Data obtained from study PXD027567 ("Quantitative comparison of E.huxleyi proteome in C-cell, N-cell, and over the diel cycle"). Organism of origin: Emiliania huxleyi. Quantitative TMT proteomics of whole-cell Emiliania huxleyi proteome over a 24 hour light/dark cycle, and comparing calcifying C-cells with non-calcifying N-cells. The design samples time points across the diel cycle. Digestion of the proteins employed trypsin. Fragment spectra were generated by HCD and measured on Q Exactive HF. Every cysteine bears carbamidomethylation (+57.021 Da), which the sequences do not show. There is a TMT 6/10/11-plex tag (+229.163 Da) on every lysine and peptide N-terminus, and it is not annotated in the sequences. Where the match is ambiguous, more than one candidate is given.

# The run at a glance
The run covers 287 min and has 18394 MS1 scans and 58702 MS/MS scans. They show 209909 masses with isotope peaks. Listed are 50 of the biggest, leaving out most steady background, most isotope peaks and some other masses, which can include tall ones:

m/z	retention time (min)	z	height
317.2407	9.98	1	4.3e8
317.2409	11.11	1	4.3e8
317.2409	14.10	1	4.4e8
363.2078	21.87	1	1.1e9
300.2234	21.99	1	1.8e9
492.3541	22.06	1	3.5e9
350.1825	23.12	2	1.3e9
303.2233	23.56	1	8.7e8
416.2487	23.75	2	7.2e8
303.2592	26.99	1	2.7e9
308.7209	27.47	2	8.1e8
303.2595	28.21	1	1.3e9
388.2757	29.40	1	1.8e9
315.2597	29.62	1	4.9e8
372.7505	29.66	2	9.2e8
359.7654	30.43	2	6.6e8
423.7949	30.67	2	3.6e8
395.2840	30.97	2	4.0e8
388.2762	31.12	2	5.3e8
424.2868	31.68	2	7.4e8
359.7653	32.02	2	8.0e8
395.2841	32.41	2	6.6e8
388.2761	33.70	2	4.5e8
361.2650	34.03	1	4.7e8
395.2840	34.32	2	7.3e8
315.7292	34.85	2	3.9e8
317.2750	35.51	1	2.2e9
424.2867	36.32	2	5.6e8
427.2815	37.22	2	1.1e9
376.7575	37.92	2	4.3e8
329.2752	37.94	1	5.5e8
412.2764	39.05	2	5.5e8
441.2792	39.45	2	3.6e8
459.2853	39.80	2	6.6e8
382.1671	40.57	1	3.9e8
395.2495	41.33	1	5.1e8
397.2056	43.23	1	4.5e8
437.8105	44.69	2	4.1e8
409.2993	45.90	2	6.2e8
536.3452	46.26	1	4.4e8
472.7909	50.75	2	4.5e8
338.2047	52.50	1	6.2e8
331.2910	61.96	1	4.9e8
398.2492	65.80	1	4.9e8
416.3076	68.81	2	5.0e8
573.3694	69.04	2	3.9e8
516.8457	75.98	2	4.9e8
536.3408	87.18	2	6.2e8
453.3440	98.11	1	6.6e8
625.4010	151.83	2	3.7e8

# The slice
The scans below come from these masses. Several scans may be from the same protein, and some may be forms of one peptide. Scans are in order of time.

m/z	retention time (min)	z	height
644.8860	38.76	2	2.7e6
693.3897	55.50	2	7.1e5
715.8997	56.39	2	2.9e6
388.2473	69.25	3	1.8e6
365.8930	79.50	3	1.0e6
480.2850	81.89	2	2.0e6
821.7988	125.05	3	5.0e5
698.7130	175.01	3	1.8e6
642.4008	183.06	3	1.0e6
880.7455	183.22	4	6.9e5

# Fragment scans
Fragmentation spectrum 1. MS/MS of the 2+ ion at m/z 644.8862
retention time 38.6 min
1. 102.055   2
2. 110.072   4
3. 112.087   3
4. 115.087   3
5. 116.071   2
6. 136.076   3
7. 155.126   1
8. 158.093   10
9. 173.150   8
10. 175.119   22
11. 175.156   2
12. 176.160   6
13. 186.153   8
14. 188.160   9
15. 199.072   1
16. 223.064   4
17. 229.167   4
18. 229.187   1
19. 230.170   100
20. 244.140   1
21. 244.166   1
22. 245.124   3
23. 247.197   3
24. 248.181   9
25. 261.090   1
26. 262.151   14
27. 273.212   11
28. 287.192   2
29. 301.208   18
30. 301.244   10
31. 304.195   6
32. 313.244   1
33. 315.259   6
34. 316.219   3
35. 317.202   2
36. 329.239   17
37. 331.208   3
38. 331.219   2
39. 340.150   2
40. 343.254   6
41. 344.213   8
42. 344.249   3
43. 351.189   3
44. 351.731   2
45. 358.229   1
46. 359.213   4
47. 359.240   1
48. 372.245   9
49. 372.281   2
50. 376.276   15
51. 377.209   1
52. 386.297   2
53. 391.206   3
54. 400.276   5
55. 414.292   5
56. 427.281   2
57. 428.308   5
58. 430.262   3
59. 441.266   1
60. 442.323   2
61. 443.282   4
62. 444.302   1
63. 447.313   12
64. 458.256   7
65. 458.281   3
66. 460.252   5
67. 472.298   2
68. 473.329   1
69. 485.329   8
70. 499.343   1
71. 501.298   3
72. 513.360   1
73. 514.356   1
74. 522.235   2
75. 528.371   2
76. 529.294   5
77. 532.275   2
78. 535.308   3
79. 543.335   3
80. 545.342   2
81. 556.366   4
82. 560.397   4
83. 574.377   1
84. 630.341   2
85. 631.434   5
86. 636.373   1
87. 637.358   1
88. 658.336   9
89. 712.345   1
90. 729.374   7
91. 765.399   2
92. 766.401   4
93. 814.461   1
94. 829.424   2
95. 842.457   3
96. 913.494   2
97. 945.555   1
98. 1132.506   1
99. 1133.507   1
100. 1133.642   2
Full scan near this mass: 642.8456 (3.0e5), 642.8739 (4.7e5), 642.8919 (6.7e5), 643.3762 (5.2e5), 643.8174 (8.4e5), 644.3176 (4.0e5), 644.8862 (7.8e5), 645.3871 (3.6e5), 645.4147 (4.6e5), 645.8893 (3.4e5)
Sequences that fit:
#1 NNAEAIAK (0.99)
From: Ferredoxin--nitrite reductase, chloroplastic (EMIHUDRAFT_428968, R1FSH3)
Marked peaks: 376.28 (y1), 447.31 (y2), 560.40 (y3), 631.43 (y4), 316.22 (y4^2), 945.56 (y7), 344.21 (b1), 458.26 (b2), 529.29 (b3), 658.34 (b4), 729.37 (b5), 842.46 (b6), 913.49 (b7), 712.35 (b5-17), 430.26 (a2), 501.30 (a3), 630.34 (a4), 814.46 (a6), 636.37 (p-17^2), 102.06 (immonium E), 230.17 (intact tag)

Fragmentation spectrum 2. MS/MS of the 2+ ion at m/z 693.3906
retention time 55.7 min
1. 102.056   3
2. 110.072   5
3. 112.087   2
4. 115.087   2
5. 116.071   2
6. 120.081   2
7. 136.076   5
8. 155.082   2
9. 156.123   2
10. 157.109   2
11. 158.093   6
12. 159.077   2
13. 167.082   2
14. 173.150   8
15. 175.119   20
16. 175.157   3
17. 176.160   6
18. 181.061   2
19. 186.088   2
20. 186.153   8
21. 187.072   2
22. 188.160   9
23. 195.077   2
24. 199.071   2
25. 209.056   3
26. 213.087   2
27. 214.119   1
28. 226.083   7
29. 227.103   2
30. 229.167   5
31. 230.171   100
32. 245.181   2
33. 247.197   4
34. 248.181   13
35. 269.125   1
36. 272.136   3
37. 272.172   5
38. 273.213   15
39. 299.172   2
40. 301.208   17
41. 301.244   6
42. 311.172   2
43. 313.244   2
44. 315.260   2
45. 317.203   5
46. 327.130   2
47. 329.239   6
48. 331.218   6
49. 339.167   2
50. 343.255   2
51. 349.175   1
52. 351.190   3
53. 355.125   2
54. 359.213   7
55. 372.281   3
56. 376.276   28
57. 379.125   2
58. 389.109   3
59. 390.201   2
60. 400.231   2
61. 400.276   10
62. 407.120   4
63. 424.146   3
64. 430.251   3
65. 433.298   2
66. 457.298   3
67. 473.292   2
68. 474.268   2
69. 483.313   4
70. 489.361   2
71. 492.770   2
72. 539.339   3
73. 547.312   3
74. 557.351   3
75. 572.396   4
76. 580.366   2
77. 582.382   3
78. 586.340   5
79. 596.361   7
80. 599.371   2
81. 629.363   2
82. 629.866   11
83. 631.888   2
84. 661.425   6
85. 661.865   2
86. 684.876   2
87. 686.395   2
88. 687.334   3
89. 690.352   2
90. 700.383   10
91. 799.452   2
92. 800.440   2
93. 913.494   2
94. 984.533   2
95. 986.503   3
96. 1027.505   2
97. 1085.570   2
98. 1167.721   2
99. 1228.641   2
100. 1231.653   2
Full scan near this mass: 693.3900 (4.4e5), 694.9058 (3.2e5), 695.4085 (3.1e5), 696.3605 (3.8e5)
Sequences that fit:
#1 AVGENVNALNR (0.99)
From: DUF1664 domain-containing protein (EHUX00137_LOCUS13623, A0A7S3S3Z2)
Marked peaks: 175.12 (y1), 686.40 (y6), 800.44 (y7), 986.50 (y9), 1085.57 (y10), 301.21 (b1), 400.28 (b2), 457.30 (b3), 586.34 (b4), 700.38 (b5), 799.45 (b6), 913.49 (b7), 984.53 (b8), 157.11 (y1-18), 158.09 (y1-17), 272.14 (y2-17), 273.21 (a1), 372.28 (a2), 684.88 (p-17^2), 299.17 (internal NAL), 102.06 (immonium E), 112.09 (immonium R-17), 230.17 (intact tag)

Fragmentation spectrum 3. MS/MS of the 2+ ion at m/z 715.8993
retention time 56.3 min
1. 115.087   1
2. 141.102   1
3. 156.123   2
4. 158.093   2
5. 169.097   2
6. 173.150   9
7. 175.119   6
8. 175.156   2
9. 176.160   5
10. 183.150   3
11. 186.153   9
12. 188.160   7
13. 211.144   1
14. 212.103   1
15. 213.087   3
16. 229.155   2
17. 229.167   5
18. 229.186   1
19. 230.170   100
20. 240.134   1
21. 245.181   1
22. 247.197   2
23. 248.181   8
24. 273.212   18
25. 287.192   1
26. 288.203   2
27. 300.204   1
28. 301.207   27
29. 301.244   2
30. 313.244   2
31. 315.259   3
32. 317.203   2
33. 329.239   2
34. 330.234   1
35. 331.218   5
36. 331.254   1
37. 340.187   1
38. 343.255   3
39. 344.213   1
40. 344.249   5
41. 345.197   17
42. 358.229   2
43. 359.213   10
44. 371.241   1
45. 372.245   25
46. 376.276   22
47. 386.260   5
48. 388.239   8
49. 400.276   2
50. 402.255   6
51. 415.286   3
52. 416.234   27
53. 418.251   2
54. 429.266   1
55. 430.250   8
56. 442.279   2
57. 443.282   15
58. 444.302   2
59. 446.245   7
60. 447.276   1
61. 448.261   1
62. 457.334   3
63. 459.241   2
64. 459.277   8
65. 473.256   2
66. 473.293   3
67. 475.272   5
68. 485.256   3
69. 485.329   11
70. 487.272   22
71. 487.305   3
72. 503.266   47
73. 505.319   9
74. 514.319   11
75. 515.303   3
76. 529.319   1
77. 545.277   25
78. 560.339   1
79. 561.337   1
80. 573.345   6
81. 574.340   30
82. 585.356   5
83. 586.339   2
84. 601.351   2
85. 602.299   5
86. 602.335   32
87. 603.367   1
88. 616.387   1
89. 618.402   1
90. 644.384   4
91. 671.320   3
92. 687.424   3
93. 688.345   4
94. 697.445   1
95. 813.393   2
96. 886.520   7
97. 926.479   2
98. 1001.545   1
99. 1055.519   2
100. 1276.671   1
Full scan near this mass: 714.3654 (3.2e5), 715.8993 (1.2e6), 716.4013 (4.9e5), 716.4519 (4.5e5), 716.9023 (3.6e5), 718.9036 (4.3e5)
Sequences that fit:
#1 AEDGNPIEK (0.99)
From: Ferredoxin--nitrite reductase, chloroplastic (EMIHUDRAFT_428968, R1FSH3)
Marked peaks: 376.28 (y1), 505.32 (y2), 618.40 (y3), 358.23 (y4^2), 886.52 (y6), 1001.55 (y7), 301.21 (b1), 430.25 (b2), 545.28 (b3), 602.30 (b4), 813.39 (b6), 926.48 (b7), 1055.52 (b8), 487.31 (y2-18), 697.45 (y4-18), 273.21 (a1), 402.26 (a2), 340.19 (internal PIE), 230.17 (intact tag)

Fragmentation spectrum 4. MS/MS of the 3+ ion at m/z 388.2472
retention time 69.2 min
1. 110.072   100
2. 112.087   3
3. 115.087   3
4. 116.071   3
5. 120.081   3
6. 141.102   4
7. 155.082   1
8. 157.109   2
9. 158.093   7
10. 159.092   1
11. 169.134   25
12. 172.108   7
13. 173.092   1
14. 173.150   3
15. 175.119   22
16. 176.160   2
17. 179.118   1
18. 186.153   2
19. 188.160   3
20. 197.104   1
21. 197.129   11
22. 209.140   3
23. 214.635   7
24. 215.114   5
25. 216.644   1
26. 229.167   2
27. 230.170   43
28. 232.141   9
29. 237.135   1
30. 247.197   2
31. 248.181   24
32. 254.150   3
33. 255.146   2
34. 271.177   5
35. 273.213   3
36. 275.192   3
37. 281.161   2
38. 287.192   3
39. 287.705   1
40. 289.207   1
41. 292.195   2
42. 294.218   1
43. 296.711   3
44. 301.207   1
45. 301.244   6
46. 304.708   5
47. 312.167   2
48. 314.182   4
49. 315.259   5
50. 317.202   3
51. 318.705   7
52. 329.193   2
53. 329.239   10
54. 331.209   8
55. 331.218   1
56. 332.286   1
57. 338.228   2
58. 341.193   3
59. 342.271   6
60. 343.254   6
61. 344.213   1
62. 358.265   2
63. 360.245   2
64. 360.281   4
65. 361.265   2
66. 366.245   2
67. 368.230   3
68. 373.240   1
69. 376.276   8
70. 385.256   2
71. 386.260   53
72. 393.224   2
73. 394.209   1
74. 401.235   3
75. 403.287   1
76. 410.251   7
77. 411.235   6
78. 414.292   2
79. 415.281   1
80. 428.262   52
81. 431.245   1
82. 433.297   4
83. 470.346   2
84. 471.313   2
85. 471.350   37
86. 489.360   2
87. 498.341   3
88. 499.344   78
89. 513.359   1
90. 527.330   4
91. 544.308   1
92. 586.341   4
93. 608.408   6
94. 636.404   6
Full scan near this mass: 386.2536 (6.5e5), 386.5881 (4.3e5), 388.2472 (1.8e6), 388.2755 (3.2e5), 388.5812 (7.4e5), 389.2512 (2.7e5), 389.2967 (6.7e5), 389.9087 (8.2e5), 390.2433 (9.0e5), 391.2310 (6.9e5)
Sequences that fit:
#1 VGIHVPVGR (0.99)
From: Ferredoxin--nitrite reductase, chloroplastic (EMIHUDRAFT_428968, R1FSH3)
Marked peaks: 175.12 (y1), 232.14 (y2), 331.21 (y3), 428.26 (y4), 214.64 (y4^2), 527.33 (y5), 329.24 (b1), 386.26 (b2), 499.34 (b3), 636.40 (b4), 318.71 (b4^2), 157.11 (y1-18), 158.09 (y1-17), 215.11 (y2-17), 314.18 (y3-17), 410.25 (y4-18), 411.24 (y4-17), 301.24 (a1), 358.27 (a2), 471.35 (a3), 608.41 (a4), 169.13 (internal VP-28), 197.13 (internal VP), 209.14 (internal HV-28), 237.14 (internal HV), 254.15 (internal PVG), 110.07 (immonium H), 112.09 (immonium R-17), 230.17 (intact tag)

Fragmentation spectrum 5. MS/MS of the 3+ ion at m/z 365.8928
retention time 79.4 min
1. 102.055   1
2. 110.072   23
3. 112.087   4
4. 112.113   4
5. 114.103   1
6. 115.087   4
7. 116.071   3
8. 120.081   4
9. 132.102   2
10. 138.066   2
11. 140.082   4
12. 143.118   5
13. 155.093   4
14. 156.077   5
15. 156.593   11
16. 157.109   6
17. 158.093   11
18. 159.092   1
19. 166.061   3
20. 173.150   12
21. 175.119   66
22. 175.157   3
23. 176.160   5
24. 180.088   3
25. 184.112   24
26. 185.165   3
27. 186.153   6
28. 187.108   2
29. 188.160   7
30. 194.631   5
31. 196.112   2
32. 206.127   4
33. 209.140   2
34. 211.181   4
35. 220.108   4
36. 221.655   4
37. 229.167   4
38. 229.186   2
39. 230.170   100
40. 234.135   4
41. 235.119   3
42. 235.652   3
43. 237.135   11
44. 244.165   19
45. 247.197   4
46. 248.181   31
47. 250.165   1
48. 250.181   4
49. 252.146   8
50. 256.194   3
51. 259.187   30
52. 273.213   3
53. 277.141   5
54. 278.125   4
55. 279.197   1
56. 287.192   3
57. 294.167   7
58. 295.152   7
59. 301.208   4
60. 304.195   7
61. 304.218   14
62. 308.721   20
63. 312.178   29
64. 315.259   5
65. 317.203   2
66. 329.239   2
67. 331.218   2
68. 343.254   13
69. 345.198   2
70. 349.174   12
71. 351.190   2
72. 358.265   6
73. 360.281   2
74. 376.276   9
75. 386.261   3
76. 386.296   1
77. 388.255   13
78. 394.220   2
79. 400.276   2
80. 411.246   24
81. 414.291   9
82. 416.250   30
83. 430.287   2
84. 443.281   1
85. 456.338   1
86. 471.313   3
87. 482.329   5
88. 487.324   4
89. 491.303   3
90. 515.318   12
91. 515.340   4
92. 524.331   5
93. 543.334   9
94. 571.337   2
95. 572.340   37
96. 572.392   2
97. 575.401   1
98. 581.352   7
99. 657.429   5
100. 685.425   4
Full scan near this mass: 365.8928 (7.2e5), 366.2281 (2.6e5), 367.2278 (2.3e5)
Sequences that fit:
#1 WVGLVHR (0.99)
From: Ferredoxin--nitrite reductase, chloroplastic (EMIHUDRAFT_428968, R1FSH3)
Marked peaks: 175.12 (y1), 312.18 (y2), 156.59 (y2^2), 411.25 (y3), 206.13 (y3^2), 524.33 (y4), 581.35 (y5), 416.25 (b1), 515.32 (b2), 572.34 (b3), 685.43 (b4), 157.11 (y1-18), 158.09 (y1-17), 294.17 (y2-18), 295.15 (y2-17), 394.22 (y3-17), 388.26 (a1), 487.32 (a2), 657.43 (a4), 110.07 (immonium H), 112.09 (immonium R-17), 159.09 (immonium W), 230.17 (intact tag)

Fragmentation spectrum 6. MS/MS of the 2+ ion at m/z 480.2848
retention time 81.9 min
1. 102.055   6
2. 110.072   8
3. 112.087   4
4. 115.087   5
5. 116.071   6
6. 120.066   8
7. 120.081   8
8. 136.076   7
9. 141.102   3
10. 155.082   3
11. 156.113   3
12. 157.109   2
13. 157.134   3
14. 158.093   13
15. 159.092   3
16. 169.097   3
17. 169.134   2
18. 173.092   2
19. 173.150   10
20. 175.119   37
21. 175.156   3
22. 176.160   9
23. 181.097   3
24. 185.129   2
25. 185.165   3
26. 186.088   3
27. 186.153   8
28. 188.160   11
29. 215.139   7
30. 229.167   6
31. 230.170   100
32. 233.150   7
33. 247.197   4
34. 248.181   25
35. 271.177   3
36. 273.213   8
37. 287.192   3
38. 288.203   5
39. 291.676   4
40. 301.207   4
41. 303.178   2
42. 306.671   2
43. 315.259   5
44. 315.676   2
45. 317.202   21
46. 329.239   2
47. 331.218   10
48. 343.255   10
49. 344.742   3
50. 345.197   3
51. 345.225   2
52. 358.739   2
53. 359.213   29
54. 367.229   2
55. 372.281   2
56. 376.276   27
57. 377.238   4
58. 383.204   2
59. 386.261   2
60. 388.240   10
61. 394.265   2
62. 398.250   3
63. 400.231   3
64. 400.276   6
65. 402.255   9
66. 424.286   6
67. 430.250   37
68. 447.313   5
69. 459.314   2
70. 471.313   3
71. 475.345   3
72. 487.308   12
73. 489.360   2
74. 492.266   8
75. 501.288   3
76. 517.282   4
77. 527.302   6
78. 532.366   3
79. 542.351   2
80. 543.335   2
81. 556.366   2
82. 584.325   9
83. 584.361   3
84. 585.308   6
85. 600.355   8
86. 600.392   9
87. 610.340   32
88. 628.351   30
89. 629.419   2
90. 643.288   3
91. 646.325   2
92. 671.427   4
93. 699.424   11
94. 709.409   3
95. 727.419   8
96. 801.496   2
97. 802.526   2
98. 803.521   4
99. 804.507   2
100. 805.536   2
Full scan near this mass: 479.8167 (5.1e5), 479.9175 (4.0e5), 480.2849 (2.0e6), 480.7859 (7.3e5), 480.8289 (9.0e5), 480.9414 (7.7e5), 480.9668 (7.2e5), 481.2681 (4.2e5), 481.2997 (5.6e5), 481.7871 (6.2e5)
Sequences that fit: unknown

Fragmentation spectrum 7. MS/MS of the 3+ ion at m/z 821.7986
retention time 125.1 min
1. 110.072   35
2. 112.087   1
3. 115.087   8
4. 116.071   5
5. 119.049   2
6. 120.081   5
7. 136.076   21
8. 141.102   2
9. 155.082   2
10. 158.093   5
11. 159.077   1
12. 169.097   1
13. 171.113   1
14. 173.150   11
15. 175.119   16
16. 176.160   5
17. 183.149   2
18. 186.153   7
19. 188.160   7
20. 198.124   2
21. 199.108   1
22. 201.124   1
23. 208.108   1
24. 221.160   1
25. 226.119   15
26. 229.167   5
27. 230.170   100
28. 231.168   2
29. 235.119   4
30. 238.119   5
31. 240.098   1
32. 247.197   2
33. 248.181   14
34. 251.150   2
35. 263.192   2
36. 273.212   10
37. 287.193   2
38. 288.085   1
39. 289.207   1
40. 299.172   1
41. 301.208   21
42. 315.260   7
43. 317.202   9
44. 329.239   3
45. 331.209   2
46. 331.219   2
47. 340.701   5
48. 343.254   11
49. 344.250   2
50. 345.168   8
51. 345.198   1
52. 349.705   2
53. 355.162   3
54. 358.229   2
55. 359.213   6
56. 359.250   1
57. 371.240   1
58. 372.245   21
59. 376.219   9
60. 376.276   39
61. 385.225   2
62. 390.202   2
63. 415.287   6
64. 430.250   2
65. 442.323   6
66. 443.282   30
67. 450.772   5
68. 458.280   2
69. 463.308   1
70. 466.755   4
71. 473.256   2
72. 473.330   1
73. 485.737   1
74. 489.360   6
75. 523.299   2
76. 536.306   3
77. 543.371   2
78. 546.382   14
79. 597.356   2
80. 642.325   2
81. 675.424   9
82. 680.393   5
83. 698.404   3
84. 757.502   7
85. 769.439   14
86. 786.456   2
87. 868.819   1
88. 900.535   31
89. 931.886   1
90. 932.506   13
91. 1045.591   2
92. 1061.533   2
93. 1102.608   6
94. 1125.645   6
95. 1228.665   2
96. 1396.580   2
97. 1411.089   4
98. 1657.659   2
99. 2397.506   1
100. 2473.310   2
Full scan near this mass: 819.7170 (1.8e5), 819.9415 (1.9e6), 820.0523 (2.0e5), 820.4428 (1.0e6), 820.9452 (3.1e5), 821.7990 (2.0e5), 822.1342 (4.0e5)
Sequences that fit:
#1 AAAPGTAYLGVHPQPQEGLK (0.99)
From: Ferredoxin--nitrite reductase, chloroplastic (EMIHUDRAFT_428968, R1FSH3)
Marked peaks: 376.28 (y1), 489.36 (y2), 546.38 (y3), 675.42 (y4), 900.54 (y6), 450.77 (y6^2), 1125.65 (y8), 301.21 (b1), 372.25 (b2), 443.28 (b3), 597.36 (b5), 698.40 (b6), 769.44 (b7), 932.51 (b8), 1045.59 (b9), 1102.61 (b10), 359.25 (y1-17), 786.46 (y5-17), 680.39 (b6-18), 273.21 (a1), 344.25 (a2), 415.29 (a3), 141.10 (internal AP-28), 155.08 (internal PG), 159.08 (internal GT), 169.10 (internal AP), 171.11 (internal LG), 198.12 (internal PQ-28), 226.12 (internal PQ), 235.12 (internal HP), 355.16 (internal PQE), 110.07 (immonium H), 136.08 (immonium Y), 230.17 (intact tag)

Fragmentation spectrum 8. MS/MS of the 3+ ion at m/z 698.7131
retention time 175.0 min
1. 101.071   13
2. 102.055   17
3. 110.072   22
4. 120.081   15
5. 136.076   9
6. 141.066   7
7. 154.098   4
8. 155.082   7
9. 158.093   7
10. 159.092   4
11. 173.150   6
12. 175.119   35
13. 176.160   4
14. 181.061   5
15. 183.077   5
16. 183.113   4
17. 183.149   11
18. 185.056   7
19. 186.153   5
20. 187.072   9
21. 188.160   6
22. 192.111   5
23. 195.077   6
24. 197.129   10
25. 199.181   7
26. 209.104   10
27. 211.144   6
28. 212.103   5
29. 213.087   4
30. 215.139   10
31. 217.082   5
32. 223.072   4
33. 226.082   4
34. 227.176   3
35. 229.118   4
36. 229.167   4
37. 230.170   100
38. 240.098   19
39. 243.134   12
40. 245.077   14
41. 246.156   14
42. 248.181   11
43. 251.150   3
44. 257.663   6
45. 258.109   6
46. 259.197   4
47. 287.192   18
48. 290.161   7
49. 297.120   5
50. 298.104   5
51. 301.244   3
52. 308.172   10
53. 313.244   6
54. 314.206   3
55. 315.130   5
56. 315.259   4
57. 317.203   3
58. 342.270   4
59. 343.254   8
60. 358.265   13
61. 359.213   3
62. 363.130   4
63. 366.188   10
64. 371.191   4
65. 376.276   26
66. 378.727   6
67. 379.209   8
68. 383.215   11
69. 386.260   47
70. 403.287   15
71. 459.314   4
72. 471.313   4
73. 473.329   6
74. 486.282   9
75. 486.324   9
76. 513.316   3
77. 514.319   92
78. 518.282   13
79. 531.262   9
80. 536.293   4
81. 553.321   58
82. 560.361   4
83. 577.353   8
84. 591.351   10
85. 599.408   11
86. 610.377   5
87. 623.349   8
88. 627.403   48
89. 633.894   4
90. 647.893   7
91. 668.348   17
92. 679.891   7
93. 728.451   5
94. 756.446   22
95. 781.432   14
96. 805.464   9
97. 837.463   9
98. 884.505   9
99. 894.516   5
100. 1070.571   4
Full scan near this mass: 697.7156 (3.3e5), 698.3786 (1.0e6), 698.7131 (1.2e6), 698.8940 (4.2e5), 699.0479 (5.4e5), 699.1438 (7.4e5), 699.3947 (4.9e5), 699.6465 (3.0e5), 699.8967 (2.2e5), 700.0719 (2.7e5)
Sequences that fit:
#1 GVQLEQADEIIDGLHAR via the M+1 peak (0.99)
From: Ferredoxin--nitrite reductase, chloroplastic (EMIHUDRAFT_428968, R1FSH3)
Marked peaks: 175.12 (y1), 246.16 (y2), 383.22 (y3), 192.11 (y3^2), 553.32 (y5), 668.35 (y6), 781.43 (y7), 894.52 (y8), 287.19 (b1), 386.26 (b2), 514.32 (b3), 627.40 (b4), 756.45 (b5), 884.51 (b6), 1070.57 (b8), 158.09 (y1-17), 366.19 (y3-17), 536.29 (y5-17), 610.38 (b4-17), 259.20 (a1), 358.27 (a2), 486.32 (a3), 599.41 (a4), 728.45 (a5), 187.07 (internal AD), 199.18 (internal II-28), 209.10 (internal HA), 215.14 (internal LE-28), 217.08 (internal DE-28), 227.18 (internal II), 229.12 (internal ID), 240.10 (internal EQ-18), 243.13 (internal LE), 245.08 (internal DE), 251.15 (internal LH), 258.11 (internal EQ), 308.17 (internal GLH), 315.13 (internal QAD), 371.19 (internal QLE), 379.21 (internal GLHA), 101.07 (immonium Q), 102.06 (immonium E), 110.07 (immonium H), 230.17 (intact tag)

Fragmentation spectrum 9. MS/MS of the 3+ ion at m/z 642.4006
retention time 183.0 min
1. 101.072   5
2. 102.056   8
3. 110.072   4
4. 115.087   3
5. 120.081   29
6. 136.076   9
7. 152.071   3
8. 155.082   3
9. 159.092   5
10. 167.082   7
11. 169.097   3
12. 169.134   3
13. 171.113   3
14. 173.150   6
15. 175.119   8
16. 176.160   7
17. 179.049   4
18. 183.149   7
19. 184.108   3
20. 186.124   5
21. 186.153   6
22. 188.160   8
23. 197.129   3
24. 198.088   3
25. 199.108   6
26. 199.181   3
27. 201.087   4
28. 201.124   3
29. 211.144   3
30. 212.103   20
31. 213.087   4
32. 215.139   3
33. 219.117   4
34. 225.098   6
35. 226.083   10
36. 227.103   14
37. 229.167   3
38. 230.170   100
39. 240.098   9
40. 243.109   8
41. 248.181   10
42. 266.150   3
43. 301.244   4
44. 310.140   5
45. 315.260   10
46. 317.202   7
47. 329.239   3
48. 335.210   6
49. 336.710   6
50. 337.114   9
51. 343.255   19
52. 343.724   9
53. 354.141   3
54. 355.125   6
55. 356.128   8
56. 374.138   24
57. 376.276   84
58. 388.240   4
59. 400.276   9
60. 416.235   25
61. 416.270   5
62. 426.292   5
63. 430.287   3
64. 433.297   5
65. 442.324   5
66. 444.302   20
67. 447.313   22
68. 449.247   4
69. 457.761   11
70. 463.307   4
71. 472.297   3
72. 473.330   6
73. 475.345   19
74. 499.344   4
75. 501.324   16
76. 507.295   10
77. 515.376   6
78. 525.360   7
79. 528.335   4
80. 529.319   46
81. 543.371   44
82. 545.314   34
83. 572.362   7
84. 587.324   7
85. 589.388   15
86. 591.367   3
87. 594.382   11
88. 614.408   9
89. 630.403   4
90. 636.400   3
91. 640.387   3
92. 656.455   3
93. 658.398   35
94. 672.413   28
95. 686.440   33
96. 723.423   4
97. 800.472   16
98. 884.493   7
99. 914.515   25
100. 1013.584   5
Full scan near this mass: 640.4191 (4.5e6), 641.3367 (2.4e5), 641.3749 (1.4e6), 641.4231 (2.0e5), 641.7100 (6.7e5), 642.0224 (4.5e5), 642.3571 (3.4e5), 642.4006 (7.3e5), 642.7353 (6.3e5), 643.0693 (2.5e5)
Sequences that fit:
#1 LTVEQNVILPNVK (0.99)
From: Ferredoxin--nitrite reductase, chloroplastic (EMIHUDRAFT_428968, R1FSH3)
Marked peaks: 376.28 (y1), 475.35 (y2), 589.39 (y3), 686.44 (y4), 343.72 (y4^2), 343.26 (b1), 444.30 (b2), 543.37 (b3), 672.41 (b4), 800.47 (b5), 914.52 (b6), 1013.58 (b7), 572.36 (y3-17), 335.21 (y4-17^2), 426.29 (b2-18), 525.36 (b3-18), 315.26 (a1), 515.38 (a3), 636.40 (p-18^3), 101.07 (immonium Q), 102.06 (immonium E), 230.17 (intact tag)

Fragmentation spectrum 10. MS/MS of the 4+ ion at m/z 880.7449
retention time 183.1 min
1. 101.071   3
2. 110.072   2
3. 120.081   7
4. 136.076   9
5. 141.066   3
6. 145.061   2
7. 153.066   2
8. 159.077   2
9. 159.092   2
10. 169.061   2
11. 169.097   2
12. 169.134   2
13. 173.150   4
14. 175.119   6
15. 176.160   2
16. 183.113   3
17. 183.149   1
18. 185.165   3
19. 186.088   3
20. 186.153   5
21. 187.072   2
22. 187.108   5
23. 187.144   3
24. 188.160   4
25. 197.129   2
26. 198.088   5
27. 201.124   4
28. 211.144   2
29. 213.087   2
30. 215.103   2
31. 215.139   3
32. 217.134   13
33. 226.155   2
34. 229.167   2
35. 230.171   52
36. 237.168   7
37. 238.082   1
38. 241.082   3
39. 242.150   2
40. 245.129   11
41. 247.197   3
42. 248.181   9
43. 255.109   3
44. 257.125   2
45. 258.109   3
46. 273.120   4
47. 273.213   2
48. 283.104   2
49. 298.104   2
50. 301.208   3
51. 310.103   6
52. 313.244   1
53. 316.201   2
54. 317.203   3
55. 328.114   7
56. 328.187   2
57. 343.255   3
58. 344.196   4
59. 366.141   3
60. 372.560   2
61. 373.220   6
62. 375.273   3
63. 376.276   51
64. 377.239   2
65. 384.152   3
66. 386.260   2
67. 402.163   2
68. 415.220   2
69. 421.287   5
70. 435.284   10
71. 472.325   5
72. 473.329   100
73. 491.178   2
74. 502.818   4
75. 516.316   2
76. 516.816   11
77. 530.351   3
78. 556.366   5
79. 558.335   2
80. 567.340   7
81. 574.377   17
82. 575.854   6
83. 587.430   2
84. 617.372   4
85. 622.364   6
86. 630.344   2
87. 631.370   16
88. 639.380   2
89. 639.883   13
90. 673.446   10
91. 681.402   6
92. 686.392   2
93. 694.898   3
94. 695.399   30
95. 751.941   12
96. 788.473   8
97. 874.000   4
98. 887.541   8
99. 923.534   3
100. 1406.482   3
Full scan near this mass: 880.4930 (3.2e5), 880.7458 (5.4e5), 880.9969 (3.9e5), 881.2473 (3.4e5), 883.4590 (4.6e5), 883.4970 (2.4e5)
Sequences that fit: unknown

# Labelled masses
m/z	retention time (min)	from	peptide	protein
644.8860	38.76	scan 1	NNAEAIAK	Ferredoxin--nitrite reductase, chloroplastic (R1FSH3)
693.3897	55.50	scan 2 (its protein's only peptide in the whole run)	AVGENVNALNR	DUF1664 domain-containing protein (A0A7S3S3Z2) (rests on one peptide)
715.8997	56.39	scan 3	AEDGNPIEK	Ferredoxin--nitrite reductase, chloroplastic (R1FSH3)
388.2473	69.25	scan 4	VGIHVPVGR	Ferredoxin--nitrite reductase, chloroplastic (R1FSH3)
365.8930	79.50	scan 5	WVGLVHR	Ferredoxin--nitrite reductase, chloroplastic (R1FSH3)
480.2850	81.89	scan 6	not assigned	-
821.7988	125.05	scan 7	AAAPGTAYLGVHPQPQEGLK	Ferredoxin--nitrite reductase, chloroplastic (R1FSH3)
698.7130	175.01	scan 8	GVQLEQADEIIDGLHAR via the M+1 peak	Ferredoxin--nitrite reductase, chloroplastic (R1FSH3)
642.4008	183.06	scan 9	LTVEQNVILPNVK	Ferredoxin--nitrite reductase, chloroplastic (R1FSH3)
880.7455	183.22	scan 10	not assigned	-

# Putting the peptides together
- Scans 1, 3, 4, 5, 7, 8 and 9: 7 peptides of Ferredoxin--nitrite reductase, chloroplastic (EMIHUDRAFT_428968, R1FSH3). These scans cover residues 135-143, 185-191, 244-260, 447-466, 468-476, 500-512 and 560-567 of its 717 residues.